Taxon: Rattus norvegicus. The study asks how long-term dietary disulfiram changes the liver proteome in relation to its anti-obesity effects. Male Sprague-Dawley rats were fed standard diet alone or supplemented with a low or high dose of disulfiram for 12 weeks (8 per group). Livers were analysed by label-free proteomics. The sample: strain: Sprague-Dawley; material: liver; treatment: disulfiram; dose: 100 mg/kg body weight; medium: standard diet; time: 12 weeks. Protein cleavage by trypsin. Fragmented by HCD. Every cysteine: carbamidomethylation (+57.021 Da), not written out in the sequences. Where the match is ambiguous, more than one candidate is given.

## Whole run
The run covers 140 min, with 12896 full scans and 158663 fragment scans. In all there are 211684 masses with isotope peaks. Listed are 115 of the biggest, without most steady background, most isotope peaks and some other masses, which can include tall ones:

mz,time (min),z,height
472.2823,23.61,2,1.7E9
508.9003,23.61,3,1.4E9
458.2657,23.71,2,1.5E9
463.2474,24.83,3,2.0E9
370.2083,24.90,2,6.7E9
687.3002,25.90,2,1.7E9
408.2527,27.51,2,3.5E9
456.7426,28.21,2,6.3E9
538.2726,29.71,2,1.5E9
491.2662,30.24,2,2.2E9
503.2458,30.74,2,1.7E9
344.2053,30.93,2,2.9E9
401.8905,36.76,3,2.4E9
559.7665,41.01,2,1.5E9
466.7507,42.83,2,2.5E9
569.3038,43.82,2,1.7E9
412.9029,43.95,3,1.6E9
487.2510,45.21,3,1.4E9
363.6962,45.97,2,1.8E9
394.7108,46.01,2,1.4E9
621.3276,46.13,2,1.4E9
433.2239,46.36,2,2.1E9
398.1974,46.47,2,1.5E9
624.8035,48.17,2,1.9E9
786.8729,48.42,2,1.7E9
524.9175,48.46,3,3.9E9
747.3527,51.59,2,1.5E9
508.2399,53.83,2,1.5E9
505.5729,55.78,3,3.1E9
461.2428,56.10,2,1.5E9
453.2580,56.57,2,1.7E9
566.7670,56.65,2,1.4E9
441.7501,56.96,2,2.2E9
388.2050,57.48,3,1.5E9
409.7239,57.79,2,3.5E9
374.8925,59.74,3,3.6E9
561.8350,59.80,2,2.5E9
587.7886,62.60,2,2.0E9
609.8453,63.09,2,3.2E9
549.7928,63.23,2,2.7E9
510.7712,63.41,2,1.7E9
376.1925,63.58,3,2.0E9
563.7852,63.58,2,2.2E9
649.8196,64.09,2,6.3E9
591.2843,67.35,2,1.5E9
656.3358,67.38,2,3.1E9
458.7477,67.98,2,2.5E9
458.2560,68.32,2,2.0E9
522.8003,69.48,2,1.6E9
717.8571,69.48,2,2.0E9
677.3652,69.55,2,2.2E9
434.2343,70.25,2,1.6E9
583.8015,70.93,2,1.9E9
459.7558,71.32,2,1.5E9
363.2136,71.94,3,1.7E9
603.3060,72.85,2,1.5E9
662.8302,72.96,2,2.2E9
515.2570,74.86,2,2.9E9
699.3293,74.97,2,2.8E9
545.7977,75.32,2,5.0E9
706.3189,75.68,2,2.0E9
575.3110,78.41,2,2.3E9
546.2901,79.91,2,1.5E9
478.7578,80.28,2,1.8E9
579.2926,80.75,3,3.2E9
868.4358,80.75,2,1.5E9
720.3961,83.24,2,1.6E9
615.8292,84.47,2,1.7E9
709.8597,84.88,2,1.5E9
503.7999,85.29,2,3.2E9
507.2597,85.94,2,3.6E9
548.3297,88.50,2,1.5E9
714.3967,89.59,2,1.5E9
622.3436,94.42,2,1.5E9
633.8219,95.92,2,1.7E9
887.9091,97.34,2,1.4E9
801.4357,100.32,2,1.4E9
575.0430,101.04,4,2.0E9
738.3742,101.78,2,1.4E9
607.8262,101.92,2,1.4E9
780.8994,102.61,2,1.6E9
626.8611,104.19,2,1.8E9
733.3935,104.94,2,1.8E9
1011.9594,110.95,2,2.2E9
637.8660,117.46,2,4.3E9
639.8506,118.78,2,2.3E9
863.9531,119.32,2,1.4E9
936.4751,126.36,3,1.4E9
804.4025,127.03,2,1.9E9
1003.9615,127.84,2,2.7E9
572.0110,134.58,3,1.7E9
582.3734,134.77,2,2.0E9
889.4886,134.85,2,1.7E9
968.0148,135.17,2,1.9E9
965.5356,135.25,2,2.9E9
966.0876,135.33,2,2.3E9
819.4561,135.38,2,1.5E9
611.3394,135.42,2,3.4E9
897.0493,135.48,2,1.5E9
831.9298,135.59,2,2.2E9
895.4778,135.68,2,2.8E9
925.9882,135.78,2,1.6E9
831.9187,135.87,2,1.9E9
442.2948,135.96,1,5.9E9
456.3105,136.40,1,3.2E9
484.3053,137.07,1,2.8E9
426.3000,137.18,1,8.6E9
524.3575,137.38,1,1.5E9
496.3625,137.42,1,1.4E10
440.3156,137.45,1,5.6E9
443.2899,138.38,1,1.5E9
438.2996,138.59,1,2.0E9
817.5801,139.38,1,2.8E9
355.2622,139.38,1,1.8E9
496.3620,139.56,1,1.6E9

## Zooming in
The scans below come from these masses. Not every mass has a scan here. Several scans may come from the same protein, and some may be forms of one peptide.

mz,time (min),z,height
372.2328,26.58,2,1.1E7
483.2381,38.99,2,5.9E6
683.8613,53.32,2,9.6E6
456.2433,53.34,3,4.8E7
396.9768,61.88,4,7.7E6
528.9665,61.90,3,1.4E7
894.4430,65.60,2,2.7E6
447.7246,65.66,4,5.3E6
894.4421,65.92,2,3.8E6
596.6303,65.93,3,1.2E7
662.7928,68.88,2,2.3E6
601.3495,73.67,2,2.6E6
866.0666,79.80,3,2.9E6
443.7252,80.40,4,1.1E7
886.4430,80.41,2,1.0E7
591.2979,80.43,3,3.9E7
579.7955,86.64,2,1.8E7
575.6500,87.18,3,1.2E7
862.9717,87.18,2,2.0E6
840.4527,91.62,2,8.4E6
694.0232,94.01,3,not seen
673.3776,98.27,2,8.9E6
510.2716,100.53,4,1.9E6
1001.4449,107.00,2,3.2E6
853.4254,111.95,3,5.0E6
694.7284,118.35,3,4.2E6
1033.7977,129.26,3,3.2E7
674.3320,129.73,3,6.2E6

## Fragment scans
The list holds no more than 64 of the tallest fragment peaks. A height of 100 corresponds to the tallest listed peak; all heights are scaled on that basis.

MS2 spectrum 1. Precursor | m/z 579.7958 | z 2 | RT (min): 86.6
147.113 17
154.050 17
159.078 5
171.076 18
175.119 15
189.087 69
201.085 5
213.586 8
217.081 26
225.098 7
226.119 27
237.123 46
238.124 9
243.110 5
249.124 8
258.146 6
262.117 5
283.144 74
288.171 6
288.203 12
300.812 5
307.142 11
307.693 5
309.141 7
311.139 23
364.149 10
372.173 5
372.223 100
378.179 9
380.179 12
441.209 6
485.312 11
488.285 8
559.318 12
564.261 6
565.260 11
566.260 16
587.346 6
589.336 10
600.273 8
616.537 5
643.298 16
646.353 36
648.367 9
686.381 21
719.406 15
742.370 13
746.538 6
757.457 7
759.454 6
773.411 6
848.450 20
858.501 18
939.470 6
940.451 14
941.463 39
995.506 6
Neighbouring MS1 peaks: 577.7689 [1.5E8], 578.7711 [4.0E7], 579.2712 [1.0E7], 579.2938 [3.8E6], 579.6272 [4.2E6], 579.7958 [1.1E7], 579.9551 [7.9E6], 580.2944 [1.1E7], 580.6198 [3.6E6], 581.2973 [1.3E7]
Rank 1: YFEAYLPQK [0.99]
From: 5-hydroxymethyl-dUMP N-hydrolase (Dnph1, O35820)
Peak assignments: 372.223 y3, 283.144 a2, 311.139 b2, 848.450 y7, 147.113 y1, 719.406 y6, 485.312 y4, 364.149 internal EAY, 648.367 y5, 995.506 y8, 258.146 y2-NH3
Looks chimeric with: LRDEEVHTGLGELLR, charge 3, m/z 579.65; its peaks: 175.119 y1, 288.203 y2, 587.346 y5, 742.370 b6, 757.457 y7, 858.501 y8

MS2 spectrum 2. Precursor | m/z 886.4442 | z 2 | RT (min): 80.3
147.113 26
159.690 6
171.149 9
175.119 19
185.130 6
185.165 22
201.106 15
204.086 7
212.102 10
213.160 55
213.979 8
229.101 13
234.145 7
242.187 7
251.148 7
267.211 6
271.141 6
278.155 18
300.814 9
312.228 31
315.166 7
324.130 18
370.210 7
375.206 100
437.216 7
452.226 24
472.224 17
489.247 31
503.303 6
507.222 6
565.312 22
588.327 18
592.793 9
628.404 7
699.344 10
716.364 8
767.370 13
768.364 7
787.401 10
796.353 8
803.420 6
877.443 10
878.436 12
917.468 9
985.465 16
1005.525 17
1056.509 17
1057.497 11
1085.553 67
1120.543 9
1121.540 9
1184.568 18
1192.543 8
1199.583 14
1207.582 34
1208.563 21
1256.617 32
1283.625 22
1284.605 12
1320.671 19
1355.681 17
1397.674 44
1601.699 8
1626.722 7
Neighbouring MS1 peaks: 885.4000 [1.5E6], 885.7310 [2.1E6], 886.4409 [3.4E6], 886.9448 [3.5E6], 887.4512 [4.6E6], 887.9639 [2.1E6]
Rank 1: KGEHLSDAFAQVNPMK [0.99]
From: Glutathione S-transferase theta-1 (Gstt1, Q01579)
Peak assignments: 375.206 y3, 1397.674 b13, 1207.582 y11, 489.247 y4, 147.113 y1, 452.226 b4, 565.312 b5, 1283.625 b12, 1320.671 y12, 588.327 y5, 324.130 internal GEH, 1184.568 b11, 278.155 y2, 1005.525 y9, 472.224 y4-NH3, 1056.509 b10, 985.465 b9, 201.106 internal PM-CO, 229.101 internal PM, 767.370 b7, 877.443 prec-H2O(2+), 212.102 internal NP, 787.401 y7, 699.344 b13(2+), 1121.540 y10 13C, 917.468 y8-NH3, 592.793 b11(2+), 1120.543 y10, 716.364 y6, 251.148 internal HL, 315.166 b3, 437.216 internal GEHL

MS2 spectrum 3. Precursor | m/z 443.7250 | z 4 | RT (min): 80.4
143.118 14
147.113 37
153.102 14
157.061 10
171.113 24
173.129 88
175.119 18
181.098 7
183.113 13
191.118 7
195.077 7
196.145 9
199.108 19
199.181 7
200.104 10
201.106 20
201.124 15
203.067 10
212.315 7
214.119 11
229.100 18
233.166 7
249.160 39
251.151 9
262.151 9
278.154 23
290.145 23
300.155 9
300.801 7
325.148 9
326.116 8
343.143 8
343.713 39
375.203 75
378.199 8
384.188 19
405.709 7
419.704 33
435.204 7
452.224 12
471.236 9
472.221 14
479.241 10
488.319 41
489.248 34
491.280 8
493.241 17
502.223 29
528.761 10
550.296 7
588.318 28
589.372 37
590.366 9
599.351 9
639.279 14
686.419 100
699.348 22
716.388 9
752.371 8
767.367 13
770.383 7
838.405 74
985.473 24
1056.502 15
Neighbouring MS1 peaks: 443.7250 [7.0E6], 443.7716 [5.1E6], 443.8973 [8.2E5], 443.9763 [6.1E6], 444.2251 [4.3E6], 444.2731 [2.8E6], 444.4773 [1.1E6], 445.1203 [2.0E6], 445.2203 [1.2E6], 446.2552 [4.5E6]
The same neutral mass as scan 2, at another charge and at about the same time. Recurring here: that scan's b9, b10, b13(2+), y1, y2, y3, y4 and y5.
Rank 1: KGEHLSDAFAQVNPMK [0.99]
From: Glutathione S-transferase theta-1 (Gstt1, Q01579)
Peak assignments: 375.203 y3, 838.405 b8, 147.113 y1, 489.248 y4, 419.704 b8(2+), 588.318 y5, 985.473 b9, 278.154 y2, 699.348 b13(2+), 384.188 b7(2+), 493.241 b9(2+), 1056.502 b10, 472.221 y4-NH3, 767.367 b7, 452.224 b4, 528.761 b10(2+), 471.236 y4-H2O, 343.143 internal NPM, 435.204 b4-NH3, 770.383 y7-NH3

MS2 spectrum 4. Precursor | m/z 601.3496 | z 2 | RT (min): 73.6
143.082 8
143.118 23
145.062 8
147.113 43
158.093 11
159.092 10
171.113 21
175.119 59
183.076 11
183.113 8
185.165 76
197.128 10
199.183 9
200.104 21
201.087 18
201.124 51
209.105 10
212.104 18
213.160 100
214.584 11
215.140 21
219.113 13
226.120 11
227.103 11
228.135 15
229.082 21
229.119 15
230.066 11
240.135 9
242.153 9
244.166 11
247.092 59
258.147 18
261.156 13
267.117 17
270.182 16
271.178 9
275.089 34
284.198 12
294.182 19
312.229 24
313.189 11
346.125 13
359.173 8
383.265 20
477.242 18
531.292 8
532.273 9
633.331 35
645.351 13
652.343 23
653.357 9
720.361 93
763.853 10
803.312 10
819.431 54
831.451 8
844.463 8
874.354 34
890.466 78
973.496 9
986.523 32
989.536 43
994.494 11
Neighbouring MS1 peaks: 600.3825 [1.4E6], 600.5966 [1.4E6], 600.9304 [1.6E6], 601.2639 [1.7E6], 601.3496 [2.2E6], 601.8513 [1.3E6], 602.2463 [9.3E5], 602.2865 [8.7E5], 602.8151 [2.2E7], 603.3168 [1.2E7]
Rank 1: VLVAVSGVGSGTR [0.99]
From: Family with sequence similarity 185, member A (Fam185a, A0A8I6A565)
Peak assignments: 213.160 b2, 720.361 y8, 890.466 y10, 185.165 a2, 175.119 y1, 819.431 y9, 989.536 y11, 633.331 y7, 312.229 b3, 143.118 internal VA-CO, 171.113 internal VA, 383.265 b4, 258.147 internal AVS, 477.242 y5, 270.182 internal VAV, 284.198 internal LVA, 158.093 y1-NH3, 240.135 internal AVS-H2O, 145.062 internal SG

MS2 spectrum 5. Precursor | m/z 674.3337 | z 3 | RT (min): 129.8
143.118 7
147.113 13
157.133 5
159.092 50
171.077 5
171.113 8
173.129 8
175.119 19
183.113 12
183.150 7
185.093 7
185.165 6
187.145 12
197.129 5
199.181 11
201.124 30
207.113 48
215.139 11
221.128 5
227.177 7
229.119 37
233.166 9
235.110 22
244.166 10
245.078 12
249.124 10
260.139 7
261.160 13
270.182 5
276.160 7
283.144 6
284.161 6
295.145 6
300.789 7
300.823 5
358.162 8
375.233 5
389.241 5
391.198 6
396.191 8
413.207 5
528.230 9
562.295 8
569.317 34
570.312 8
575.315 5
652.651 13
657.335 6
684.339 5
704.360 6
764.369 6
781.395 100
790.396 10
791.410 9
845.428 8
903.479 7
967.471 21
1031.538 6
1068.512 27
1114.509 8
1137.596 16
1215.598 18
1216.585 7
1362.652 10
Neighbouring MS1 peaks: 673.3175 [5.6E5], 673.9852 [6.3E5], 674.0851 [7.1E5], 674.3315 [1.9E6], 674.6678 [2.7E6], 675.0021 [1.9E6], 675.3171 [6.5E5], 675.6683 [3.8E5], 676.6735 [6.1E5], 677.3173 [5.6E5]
Rank 1: LDESTLFFTWPDGHVTR [0.99]
From: Trimethyllysine dioxygenase, mitochondrial (Tmlhe, Q91ZW6)
Peak assignments: 781.395 y7, 159.092 immonium W, 229.119 b2, 569.317 y5, 201.124 a2, 1068.512 y9, 967.471 y8, 175.119 y1, 1215.598 y10, 261.160 internal LF, 187.145 internal TL-CO, 245.078 internal DE, 215.139 internal TL, 1362.652 y11, 249.124 internal FT, 528.230 b5-H2O, 233.166 internal LF-CO, 396.191 internal FFT, 358.162 b3, 276.160 y5-H2O(2+), 764.369 y7-NH3, 391.198 y7(2+), 295.145 internal FF, 684.339 y6, 375.233 y3, 221.128 internal FT-CO, 197.129 internal TL-H2O

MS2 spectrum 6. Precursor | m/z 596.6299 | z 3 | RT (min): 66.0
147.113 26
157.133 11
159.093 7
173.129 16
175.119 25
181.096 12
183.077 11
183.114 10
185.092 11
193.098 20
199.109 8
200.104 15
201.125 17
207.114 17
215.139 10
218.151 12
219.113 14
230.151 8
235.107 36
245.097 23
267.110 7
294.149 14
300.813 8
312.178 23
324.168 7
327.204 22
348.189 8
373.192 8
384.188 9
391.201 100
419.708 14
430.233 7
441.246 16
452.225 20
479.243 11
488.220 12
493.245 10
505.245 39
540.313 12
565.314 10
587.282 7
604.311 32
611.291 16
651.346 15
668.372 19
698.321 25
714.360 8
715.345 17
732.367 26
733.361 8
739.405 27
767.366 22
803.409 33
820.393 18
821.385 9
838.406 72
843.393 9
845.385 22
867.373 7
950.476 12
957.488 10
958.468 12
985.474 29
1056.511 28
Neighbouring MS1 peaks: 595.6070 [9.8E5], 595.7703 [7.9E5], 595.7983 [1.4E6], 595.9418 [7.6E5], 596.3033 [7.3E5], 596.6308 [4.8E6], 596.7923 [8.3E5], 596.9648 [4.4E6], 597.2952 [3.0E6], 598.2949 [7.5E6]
Compared with scan 2, this peptide measures about 15.99 Da heavier. Recurring here: scan 2's b4, b5, b7, b9, b10 and y1. Moved by the same mass: that scan's y2 to 294.149, y3 to 391.201, y4 to 505.245, y5 to 604.311, y6 to 732.367.
Rank 1: KGEHLSDAFAQVNPM[Oxidation]K [0.99]
From: Glutathione S-transferase theta-1 (Gstt1, Q01579)
Peak assignments: 391.201 y3, 838.406 b8, 505.245 y4, 803.409 y7, 604.311 y5, 985.474 b9, 1056.511 b10, 739.405 y7-CH4SO, 732.367 y6, 147.113 y1, 245.097 internal PM[Oxidation], 327.204 y3-CH4SO, 767.366 b7, 452.225 b4, 668.372 y6-CH4SO, 820.393 b8-H2O, 715.345 y6-NH3, 201.125 internal LS, 441.246 y4-CH4SO, 173.129 internal LS-CO, 200.104 internal AQ, 419.708 b8(2+), 294.149 y2, 219.113 internal AF, 540.313 y5-CH4SO, 488.220 y4-NH3, 950.476 y8, 565.314 b5, 493.245 b9(2+), 183.114 internal LS-H2O, 384.188 b7(2+), 821.385 b15(2+), 373.192 y3-H2O, 230.151 y2-CH4SO, 267.110 internal EH, 587.282 y5-NH3

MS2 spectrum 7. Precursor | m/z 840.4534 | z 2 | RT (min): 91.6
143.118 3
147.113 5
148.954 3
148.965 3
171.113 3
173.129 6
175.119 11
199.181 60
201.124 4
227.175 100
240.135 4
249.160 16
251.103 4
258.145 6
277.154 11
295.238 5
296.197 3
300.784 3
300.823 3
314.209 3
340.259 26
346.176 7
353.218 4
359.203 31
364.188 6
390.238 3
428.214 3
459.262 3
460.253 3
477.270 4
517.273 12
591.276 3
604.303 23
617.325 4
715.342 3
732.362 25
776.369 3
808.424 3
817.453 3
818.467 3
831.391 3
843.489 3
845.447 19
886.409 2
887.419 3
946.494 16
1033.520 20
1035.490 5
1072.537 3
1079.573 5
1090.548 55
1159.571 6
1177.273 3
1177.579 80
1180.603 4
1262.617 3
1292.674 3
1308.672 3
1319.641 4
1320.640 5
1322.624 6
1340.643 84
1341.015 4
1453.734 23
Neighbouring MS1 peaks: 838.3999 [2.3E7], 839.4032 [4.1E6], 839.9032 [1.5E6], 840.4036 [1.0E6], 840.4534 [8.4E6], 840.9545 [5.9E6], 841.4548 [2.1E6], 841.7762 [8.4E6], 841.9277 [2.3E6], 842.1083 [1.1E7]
Rank 1: LLIYSGSTLQSGTPSR [0.99]
From: a variant or close relative of Anti-F4/80 kappa light chain variable region (A0A142BM04)
Peak assignments: 227.175 b2, 1340.643 y13, 1177.579 y12, 199.181 a2, 1090.548 y11, 359.203 y3, 340.259 b3, 732.362 y7, 1453.734 y14, 604.303 y6, 1033.520 y10, 845.447 y8, 946.494 y9, 249.160 internal IY-CO, 517.273 y5, 175.119 y1, 277.154 internal IY, 346.176 internal IYS-H2O, 1322.624 y13-H2O, 1159.571 y12-H2O, 364.188 internal IYS, 251.103 internal YS, 477.270 internal LIYS, 715.342 y7-NH3, 390.238 internal LIY, 460.253 y4, 1072.537 y11-H2O

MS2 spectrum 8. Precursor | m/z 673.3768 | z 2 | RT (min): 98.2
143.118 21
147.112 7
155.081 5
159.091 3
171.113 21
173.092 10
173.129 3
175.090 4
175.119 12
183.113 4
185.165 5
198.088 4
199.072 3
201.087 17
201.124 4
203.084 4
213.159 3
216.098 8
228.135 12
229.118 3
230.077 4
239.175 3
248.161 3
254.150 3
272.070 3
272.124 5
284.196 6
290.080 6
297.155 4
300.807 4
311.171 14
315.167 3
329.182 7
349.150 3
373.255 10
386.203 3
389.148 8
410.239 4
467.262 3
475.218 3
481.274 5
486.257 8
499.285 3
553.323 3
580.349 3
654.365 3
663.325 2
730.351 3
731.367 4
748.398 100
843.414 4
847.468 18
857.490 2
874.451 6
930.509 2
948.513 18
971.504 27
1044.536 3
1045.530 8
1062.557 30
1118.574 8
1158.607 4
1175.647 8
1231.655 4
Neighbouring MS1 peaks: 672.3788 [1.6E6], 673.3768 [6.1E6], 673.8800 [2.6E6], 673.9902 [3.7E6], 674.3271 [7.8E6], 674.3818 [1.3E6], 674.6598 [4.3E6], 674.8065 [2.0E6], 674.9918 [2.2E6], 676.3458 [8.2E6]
Rank 1: AVINTVPYDVVR [0.99]
From: Trimethyllysine dioxygenase, mitochondrial (Tmlhe, Q91ZW6)
Peak assignments: 748.398 y6, 1062.557 y9, 171.113 b2, 143.118 a2, 847.468 y7, 948.513 y8, 311.171 internal INT-H2O, 175.119 y1, 228.135 internal IN, 373.255 y3, 216.098 internal NT, 1045.530 y9-NH3, 1175.647 y10, 329.182 internal INT, 284.196 b3, 481.274 b5-H2O, 185.165 internal VI-CO, 198.088 internal NT-H2O, 297.155 internal NTV-H2O, 201.124 internal TV, 1158.607 y10-NH3, 183.113 internal TV-H2O, 731.367 y6-NH3, 499.285 b5, 475.218 internal VPYD, 213.159 internal VI, 1044.536 y9-H2O, 580.349 b6-H2O, 173.129 internal TV-CO, 315.167 internal NTV, 930.509 y8-H2O
Looks chimeric with: AEAECEVLFPGYTHLQR, charge 3, m/z 673.99; its peaks: 201.087 b2, 272.124 b3, 553.323 y4, 654.365 y5, 874.451 y7, 971.504 y8, 1118.574 y9, 1231.655 y10

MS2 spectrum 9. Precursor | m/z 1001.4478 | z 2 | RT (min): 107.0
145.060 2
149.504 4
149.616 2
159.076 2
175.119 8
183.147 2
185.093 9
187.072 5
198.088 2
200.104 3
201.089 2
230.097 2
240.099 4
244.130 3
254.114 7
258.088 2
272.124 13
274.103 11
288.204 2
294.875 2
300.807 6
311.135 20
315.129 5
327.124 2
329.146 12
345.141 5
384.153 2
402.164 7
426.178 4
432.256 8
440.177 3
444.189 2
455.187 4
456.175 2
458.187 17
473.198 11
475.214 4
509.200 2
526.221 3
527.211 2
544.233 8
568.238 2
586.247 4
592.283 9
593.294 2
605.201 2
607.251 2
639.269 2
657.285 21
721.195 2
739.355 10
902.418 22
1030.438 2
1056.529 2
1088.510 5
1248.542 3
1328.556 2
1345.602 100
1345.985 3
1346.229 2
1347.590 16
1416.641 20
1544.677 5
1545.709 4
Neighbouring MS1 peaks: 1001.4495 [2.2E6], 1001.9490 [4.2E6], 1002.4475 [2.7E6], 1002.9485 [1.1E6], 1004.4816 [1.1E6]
Rank 1: [Acetyl]-AASGEQAPCSVYFCGSIR [0.99]
From: 5-hydroxymethyl-dUMP N-hydrolase (Dnph1, O35820)
Peak assignments: 1345.602 y11, 902.418 y7, 657.285 b7, 1416.641 y12, 311.135 b4-H2O, 458.187 b5, 272.124 b3, 329.146 b4, 274.103 internal SGE, 739.355 y6, 185.093 b2, 592.283 y5, 432.256 y4, 175.119 y1, 254.114 b3-H2O, 402.164 internal SGEQ, 315.129 internal GEQ, 187.072 internal GE, 1088.510 y9, 1544.677 y13, 345.141 internal ASGE, 586.247 b6, 244.130 a3, 440.177 b5-H2O, 1248.542 y10, 200.104 internal QA, 568.238 b6-H2O, 159.076 internal AS, 607.251 internal PCSVY, 444.189 internal PCSV, 639.269 b7-H2O, 1328.556 y11-NH3, 288.204 y2, 145.060 internal SG

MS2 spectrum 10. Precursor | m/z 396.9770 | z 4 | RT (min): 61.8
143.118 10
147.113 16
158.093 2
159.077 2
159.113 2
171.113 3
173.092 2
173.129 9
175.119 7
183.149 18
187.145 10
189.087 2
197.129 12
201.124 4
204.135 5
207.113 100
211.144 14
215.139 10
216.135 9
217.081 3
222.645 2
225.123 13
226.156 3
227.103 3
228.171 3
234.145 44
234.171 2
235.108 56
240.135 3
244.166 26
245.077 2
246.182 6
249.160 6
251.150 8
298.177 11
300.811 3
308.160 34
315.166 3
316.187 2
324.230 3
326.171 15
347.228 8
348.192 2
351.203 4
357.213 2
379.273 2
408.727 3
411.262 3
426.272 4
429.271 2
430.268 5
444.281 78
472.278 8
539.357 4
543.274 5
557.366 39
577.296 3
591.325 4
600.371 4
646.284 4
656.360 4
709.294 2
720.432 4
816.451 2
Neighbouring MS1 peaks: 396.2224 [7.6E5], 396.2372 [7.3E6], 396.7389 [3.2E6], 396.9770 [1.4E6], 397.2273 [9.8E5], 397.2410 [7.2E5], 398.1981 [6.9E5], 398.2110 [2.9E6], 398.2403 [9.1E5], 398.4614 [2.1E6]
Rank 1: AVKDELLSEKPEVK [0.90]
From: Nuclear factor 1 A-type (Nfia, P09414)
Peak assignments: 147.113 y1, 143.118 a2, 472.278 y4, 246.182 y2, 543.274 b5, 656.360 b6, 600.371 y5, 171.113 b2, 228.171 y2-H2O, 408.727 y7(2+), 357.213 y3-H2O, 816.451 y7
Looks chimeric with: AYIPISK, charge 2, m/z 396.24; its peaks: 234.145 y2, 235.108 b2, 347.228 y3, 348.192 b3, 444.281 y4, 557.366 y5, 720.432 y6

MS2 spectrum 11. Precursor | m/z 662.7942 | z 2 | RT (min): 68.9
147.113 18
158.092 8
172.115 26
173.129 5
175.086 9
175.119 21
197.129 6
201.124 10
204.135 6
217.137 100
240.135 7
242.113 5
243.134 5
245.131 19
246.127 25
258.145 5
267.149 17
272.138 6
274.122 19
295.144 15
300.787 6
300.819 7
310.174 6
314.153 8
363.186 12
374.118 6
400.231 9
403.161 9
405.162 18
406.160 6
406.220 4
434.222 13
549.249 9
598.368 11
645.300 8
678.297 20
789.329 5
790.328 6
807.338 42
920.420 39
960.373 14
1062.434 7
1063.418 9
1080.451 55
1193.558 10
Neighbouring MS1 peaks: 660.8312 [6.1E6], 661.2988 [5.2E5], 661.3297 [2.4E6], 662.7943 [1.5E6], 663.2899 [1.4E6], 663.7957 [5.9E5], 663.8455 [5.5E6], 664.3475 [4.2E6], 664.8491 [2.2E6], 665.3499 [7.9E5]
Rank 1: MLCLEEDASEK [0.99]
From: Solute carrier family 22 member 1 (Slc22a1, Q63089)
Peak assignments: 217.137 a2, 1080.451 y9, 807.338 y7, 920.420 y8, 246.127 internal LC-CO, 678.297 y6, 245.131 b2, 274.122 internal LC, 147.113 y1, 405.162 b3, 434.222 y4, 363.186 y3, 1063.418 y9-NH3, 549.249 y5, 1062.434 y9-H2O, 374.118 internal EED, 258.145 y2-H2O, 789.329 y7-H2O, 243.134 internal LE

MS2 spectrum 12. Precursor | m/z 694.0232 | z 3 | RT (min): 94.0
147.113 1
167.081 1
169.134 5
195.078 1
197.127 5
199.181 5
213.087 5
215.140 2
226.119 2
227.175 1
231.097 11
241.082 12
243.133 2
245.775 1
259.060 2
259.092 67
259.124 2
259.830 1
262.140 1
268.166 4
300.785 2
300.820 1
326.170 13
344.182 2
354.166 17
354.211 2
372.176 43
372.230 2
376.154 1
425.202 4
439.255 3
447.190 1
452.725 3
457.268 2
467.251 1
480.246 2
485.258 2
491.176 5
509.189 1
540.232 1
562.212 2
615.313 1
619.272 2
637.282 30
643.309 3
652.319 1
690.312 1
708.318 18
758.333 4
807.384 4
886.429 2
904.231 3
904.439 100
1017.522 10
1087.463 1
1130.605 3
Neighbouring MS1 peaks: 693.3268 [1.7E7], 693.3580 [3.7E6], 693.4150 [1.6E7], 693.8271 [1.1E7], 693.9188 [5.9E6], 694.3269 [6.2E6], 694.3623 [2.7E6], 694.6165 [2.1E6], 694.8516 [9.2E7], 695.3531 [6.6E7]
Rank 1: no peptide assigned

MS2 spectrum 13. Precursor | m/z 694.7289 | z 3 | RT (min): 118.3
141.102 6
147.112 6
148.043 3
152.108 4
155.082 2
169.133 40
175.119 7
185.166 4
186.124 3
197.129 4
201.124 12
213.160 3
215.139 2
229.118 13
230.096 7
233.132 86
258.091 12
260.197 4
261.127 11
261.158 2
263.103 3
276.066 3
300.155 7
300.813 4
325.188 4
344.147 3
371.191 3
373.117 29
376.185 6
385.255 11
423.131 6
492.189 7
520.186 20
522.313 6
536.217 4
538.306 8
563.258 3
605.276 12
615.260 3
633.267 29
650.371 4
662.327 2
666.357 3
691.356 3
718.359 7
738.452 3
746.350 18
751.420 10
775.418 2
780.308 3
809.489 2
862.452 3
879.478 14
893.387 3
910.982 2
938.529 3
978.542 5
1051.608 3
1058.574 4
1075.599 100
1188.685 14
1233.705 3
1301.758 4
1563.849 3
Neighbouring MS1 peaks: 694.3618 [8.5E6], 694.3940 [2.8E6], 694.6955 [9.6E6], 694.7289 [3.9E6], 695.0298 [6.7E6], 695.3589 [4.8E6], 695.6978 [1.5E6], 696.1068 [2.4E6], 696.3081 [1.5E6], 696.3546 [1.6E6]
Rank 1: VEAAVGKDLFLEAHEVILK with an M+1 precursor [0.90]
From: Glutathione S-transferase theta-1 (Gstt1, Q01579)
Peak assignments: 229.118 b2, 201.124 a2, 300.155 b3, 147.112 y1, 260.197 y2, 938.529 y8, 738.452 y6, 1051.608 y9, 371.191 b4, 809.489 y7

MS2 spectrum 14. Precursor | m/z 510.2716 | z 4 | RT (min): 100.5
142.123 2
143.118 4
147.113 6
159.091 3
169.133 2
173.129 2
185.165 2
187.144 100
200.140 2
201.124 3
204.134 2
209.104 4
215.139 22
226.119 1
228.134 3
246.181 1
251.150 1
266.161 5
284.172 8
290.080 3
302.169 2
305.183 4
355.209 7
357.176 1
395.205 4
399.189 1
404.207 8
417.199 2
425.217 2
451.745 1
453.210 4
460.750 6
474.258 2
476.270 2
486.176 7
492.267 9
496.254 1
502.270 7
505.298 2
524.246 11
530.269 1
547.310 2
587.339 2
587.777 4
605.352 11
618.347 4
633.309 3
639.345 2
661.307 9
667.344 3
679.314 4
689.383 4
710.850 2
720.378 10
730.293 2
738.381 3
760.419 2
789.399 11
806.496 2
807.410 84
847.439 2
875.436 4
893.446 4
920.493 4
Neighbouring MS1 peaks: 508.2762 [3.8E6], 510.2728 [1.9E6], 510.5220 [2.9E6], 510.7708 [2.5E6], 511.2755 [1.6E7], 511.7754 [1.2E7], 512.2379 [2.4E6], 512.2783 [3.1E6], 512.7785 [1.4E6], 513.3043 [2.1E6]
Rank 1: DIRPEYREDFVLTVTGK [0.90]
From: Nuclear factor 1 A-type (Nfia, P09414)
Peak assignments: 661.307 b10(2+), 147.113 y1, 587.777 b9(2+), 305.183 y3, 201.124 a2, 505.298 y5, 710.850 b11(2+), 204.134 y2, 530.269 b8(2+)

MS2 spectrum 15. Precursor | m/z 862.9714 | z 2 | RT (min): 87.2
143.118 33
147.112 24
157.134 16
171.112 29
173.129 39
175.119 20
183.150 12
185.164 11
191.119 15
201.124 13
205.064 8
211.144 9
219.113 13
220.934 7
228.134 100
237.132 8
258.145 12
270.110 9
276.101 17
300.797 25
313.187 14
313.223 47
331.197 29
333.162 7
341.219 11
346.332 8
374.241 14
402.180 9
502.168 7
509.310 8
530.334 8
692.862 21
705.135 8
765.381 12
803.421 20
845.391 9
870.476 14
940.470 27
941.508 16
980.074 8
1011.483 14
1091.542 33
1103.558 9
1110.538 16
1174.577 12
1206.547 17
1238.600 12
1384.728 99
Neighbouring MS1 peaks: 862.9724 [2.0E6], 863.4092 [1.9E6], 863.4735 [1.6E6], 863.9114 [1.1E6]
Rank 1: VAGIPLAYHSVQDVQK [0.99]
From: ADP-ribosylhydrolase ARH3 (Adprs, F7FP45)
Peak assignments: 228.134 b3, 1384.728 y12, 313.223 a4, 143.118 a2, 171.112 b2, 940.470 y8, 147.112 y1, 692.862 y12(2+), 803.421 y7, 374.241 y3, 1174.577 y10, 258.145 y2-NH3, 183.150 internal IP-CO, 341.219 b4, 1103.558 y9, 211.144 internal IP

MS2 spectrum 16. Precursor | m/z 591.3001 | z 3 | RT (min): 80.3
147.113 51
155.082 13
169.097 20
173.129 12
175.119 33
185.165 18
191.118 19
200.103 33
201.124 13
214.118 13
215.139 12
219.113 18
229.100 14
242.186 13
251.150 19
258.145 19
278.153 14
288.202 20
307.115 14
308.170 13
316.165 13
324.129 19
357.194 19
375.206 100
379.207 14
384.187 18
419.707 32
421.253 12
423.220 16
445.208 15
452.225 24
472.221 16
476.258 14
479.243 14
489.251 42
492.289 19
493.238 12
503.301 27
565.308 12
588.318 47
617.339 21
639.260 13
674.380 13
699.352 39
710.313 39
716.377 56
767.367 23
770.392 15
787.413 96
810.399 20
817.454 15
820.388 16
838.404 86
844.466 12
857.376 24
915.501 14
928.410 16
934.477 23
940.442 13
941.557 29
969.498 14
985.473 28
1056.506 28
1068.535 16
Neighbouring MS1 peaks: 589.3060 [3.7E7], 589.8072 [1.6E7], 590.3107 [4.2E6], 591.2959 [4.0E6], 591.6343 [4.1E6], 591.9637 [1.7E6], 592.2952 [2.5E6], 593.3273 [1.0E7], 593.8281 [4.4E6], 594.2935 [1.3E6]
The same neutral mass as scan 2, in a different charge state and at about the same time. Shared peaks include that scan's b13(2+), y1, y2, y3, y4, y5, y6 and y7.
Rank 1: KGEHLSDAFAQVNPMK [0.99]
From: Glutathione S-transferase theta-1 (Gstt1, Q01579)
Peak assignments: 375.206 y3, 787.413 y7, 838.404 b8, 716.377 y6, 147.113 y1, 588.318 y5, 489.251 y4, 699.352 b13(2+), 200.103 internal AQ, 419.707 b8(2+), 985.473 b9, 1056.506 b10, 452.225 b4, 767.367 b7, 934.477 y8, 169.097 b2-NH3, 191.118 internal AF-CO, 357.194 y3-H2O, 251.150 internal HL, 324.129 internal GEH, 384.187 b7(2+), 219.113 internal AF, 472.221 y4-NH3, 820.388 b8-H2O, 770.392 y7-NH3, 229.100 internal PM, 278.153 y2, 214.118 internal VN, 201.124 internal LS, 493.238 b9(2+), 173.129 internal LS-CO, 565.308 b5

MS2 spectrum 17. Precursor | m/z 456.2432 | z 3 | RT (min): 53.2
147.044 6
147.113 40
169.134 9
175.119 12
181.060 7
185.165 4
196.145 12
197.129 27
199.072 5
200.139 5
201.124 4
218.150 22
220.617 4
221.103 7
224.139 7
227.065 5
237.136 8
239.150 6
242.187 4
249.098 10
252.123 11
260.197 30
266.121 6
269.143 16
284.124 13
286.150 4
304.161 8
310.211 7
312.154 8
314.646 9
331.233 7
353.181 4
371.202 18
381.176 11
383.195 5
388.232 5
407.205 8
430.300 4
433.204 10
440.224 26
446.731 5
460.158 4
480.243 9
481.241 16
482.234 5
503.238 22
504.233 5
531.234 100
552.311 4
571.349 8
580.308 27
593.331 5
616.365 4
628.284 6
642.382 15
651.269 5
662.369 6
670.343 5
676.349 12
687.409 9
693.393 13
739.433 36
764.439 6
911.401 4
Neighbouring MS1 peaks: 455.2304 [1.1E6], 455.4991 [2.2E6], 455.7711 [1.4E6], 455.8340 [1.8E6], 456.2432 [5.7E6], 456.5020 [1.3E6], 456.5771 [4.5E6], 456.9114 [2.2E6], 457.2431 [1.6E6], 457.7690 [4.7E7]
Rank 1: VRDCPPADPVIK [0.99]
From: Glutathione S-transferase theta-1 (Gstt1, Q01579)
Peak assignments: 531.234 b4, 147.113 y1, 739.433 y7, 260.197 y2, 503.238 a4, 371.202 b3, 642.382 y6, 284.124 internal PAD, 381.176 internal PPAD, 480.243 internal PADPV, 314.646 b5(2+), 312.154 internal DPV, 571.349 y5, 310.211 internal PVI, 239.150 b2-NH3, 628.284 b5, 266.121 b4(2+), 593.331 internal PADPVI, 383.195 internal ADPV, 911.401 b8, 242.187 y2-H2O

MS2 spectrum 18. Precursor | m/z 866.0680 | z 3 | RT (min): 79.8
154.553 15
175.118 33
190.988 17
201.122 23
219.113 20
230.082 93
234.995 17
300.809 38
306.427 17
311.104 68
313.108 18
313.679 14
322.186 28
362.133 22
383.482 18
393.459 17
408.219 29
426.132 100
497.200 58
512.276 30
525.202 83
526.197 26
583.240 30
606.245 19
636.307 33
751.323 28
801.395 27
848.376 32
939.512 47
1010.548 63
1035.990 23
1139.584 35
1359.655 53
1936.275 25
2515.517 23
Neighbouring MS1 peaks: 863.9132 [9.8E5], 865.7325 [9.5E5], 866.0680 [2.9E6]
Rank 1: YM[Oxidation]DVPENNQQGYEAGSVALHVEK with an M+2 precursor [0.70]; else YM[Oxidation]DVPENN[Deamidated]QQGYEAGSVALHVEK with an M+1 precursor [0.05]; else YM[Oxidation]DVPEN[Deamidated]NQQGYEAGSVALHVEK with an M+1 precursor [0.05]
The extra dalton could be deamidation or an isotope peak.
From: dipeptidyl-peptidase IV (Dpp9, A0A8I6GBE0)
Peak assignments (best match): 426.132 b3, 525.202 b4, 311.104 b2, 1010.548 y10, 497.200 a4, 1359.655 y13, 939.512 y9, 1139.584 y11, 583.240 internal PENNQ, 512.276 y4, 322.186 internal ALH, 362.133 internal M[Oxidation]DV

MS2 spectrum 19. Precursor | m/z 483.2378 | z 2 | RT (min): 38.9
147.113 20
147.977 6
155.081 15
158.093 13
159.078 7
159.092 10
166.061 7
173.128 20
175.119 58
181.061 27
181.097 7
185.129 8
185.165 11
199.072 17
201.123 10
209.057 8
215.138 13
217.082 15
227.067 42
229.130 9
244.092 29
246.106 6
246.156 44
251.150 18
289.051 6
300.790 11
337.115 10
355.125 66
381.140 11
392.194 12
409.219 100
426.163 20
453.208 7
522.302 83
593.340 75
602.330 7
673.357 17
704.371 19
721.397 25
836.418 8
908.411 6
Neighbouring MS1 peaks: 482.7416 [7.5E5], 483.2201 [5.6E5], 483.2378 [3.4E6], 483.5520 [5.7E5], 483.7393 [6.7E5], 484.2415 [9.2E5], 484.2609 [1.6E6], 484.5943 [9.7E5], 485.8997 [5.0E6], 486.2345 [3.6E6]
Rank 1: EDQALYAR [0.99]
From: 5-hydroxymethyl-dUMP N-hydrolase (Dnph1, O35820)
Peak assignments: 409.219 y3, 522.302 y4, 593.340 y5, 355.125 b3-H2O, 175.119 y1, 246.156 y2, 227.067 b2-H2O, 244.092 internal DQ, 721.397 y6, 426.163 b4-H2O, 704.371 y6-NH3, 217.082 a2, 158.093 y1-NH3, 392.194 y3-NH3, 229.130 y2-NH3, 185.129 internal AL, 836.418 y7

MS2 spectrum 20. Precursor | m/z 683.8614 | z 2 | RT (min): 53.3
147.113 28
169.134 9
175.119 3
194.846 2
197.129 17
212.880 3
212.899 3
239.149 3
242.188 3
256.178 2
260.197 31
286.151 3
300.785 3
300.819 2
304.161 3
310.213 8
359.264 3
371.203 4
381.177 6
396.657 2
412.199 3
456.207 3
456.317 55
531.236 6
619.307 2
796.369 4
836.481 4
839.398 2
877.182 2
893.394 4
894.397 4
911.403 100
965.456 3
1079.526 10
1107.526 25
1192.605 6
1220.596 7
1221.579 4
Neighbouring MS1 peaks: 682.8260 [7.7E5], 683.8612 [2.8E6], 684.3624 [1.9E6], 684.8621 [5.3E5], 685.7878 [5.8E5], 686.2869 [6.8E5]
Same neutral mass as scan 17, at another charge and at about the same time. Shared peaks include that scan's b3, b4, b8, y1 and y2.
Rank 1: VRDCPPADPVIK [0.99]
From: Glutathione S-transferase theta-1 (Gstt1, Q01579)
Peak assignments: 911.403 b8, 456.317 y4, 260.197 y2, 147.113 y1, 1107.526 b10, 197.129 internal PV, 1079.526 a10, 169.134 internal PV-CO, 310.213 internal PVI, 1220.596 b11, 381.177 internal PPAD, 531.236 b4, 371.203 b3, 894.397 b8-H2O 13C, 893.394 b8-H2O, 796.369 b7, 836.481 y8, 456.207 b8(2+), 359.264 y3, 239.149 b2-NH3, 242.188 y2-H2O, 256.178 b2

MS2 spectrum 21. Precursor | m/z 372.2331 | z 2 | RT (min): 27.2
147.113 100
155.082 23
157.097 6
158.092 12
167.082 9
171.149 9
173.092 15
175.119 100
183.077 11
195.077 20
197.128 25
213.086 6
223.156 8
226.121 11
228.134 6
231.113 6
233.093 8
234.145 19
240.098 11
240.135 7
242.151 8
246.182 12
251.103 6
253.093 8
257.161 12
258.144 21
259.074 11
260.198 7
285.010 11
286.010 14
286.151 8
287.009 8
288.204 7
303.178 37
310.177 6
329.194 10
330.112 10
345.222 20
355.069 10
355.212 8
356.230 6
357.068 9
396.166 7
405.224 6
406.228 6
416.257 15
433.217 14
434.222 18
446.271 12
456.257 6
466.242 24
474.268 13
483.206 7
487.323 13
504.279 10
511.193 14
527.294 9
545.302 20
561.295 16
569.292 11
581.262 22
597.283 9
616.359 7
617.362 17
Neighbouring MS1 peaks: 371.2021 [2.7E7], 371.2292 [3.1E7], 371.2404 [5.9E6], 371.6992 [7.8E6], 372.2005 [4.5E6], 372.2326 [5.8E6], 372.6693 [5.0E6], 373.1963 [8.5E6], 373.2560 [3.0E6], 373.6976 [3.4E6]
Rank 1: unidentified

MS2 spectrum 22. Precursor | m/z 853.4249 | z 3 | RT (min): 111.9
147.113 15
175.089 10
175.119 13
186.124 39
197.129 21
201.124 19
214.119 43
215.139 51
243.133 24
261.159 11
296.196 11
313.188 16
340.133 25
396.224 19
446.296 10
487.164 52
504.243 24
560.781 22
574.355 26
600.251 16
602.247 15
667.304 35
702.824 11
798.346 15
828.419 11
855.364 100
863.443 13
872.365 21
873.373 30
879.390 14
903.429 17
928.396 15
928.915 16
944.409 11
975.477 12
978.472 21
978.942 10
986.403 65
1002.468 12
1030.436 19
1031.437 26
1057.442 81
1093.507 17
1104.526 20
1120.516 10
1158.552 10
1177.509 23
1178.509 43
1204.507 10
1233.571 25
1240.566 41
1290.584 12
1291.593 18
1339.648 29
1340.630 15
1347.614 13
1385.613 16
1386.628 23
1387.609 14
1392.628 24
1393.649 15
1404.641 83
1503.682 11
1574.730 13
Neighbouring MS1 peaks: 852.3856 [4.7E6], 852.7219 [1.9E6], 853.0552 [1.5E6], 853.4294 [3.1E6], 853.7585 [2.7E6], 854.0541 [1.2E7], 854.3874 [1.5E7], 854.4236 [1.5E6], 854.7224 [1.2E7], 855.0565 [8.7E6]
Rank 1: unidentified
Part of the spectrum fits: VTYLVHDFEEGGGVAMGMYNQDK, charge 3, m/z 854.05; its peaks: 147.113 y1, 201.124 b2, 504.243 y4, 667.304 y5, 798.346 y6, 828.419 b7, 855.364 y7, 986.403 y8, 1057.442 y9, 1233.571 b10, 1347.614 b12, 1404.641 b13

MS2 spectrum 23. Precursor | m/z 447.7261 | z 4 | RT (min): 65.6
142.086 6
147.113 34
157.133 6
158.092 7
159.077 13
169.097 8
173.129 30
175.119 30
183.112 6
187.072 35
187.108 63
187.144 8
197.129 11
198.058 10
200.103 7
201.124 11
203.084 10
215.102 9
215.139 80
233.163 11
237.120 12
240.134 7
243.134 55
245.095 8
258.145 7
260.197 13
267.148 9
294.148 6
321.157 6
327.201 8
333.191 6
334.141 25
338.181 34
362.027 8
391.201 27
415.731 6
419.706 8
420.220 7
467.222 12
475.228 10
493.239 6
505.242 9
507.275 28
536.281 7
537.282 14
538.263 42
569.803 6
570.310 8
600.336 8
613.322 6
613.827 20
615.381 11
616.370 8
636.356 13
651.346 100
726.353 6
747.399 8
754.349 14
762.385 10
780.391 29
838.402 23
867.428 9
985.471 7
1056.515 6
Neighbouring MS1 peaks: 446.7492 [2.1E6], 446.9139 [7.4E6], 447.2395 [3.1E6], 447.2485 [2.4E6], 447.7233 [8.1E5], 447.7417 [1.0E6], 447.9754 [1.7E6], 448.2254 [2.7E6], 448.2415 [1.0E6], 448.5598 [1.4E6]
The same neutral mass as scan 6, in a different charge state and at about the same time. The peaks in common include that scan's b8(2+), b9, b9(2+), b10, y1, y2, y3 and y4.
Rank 1: KGEHLSDAFAQVNPM[Oxidation]K [0.90]
From: Glutathione S-transferase theta-1 (Gstt1, Q01579)
Peak assignments: 147.113 y1, 391.201 y3, 838.402 b8, 467.222 y8-NH3(2+), 505.242 y4, 419.706 b8(2+), 327.201 y3-CH4SO, 169.097 b2-NH3, 985.471 b9, 493.239 b9(2+), 294.148 y2, 1056.515 b10

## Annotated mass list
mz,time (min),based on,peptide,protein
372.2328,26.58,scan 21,no label,-
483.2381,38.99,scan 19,EDQALYAR,Dnph1
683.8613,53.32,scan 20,VRDCPPADPVIK,Gstt1
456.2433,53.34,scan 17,VRDCPPADPVIK,Gstt1
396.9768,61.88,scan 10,AVKDELLSEKPEVK,Nfia
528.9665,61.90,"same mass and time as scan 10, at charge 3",AVKDELLSEKPEVK,Nfia
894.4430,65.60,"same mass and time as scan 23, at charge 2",KGEHLSDAFAQVNPM[Oxidation]K,Gstt1
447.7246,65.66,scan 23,KGEHLSDAFAQVNPM[Oxidation]K,Gstt1
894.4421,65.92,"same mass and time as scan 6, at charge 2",KGEHLSDAFAQVNPM[Oxidation]K,Gstt1
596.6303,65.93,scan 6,KGEHLSDAFAQVNPM[Oxidation]K,Gstt1
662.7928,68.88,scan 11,MLCLEEDASEK,Slc22a1
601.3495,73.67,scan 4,VLVAVSGVGSGTR,Fam185a
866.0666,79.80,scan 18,YM[Oxidation]DVPENNQQGYEAGSVALHVEK with an M+2 precursor (uncertain),Dpp9
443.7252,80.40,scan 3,KGEHLSDAFAQVNPMK,Gstt1
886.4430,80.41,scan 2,KGEHLSDAFAQVNPMK,Gstt1
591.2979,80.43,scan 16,KGEHLSDAFAQVNPMK,Gstt1
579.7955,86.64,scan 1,YFEAYLPQK,Dnph1
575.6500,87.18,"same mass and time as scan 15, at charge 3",VAGIPLAYHSVQDVQK,Adprs
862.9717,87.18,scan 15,VAGIPLAYHSVQDVQK,Adprs
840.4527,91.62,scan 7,LLIYSGSTLQSGTPSR,a variant or close relative of Anti-F4/80 kappa light chain variable region (A0A142BM04)
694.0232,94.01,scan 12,no label,-
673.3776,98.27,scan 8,AVINTVPYDVVR,Tmlhe
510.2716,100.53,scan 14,DIRPEYREDFVLTVTGK,Nfia
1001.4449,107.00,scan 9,[Acetyl]-AASGEQAPCSVYFCGSIR,Dnph1
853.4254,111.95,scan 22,no label,-
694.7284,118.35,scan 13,VEAAVGKDLFLEAHEVILK with an M+1 precursor,Gstt1
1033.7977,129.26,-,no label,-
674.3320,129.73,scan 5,LDESTLFFTWPDGHVTR,Tmlhe

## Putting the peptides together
- Scans 1, 9 and 19: 3 peptides of 5-hydroxymethyl-dUMP N-hydrolase (Dnph1, O35820). These scans cover residues 2-19, 23-30 and 146-154 of its 163 residues.
- Scans 2, 3, 6, 13, 16, 17, 20 and 23: 3 peptides of Glutathione S-transferase theta-1 (Gstt1, Q01579). These scans cover residues 37-52 and 198-228 of its 240 residues.
- Scans 5 and 8: 2 peptides of Trimethyllysine dioxygenase, mitochondrial (Tmlhe, Q91ZW6). These scans cover residues 111-127 and 339-350 of its 421 residues.
- Scans 10 and 14: 2 peptides of Nuclear factor 1 A-type (Nfia, P09414). These scans cover residues 55-68 and 82-98 of its 509 residues.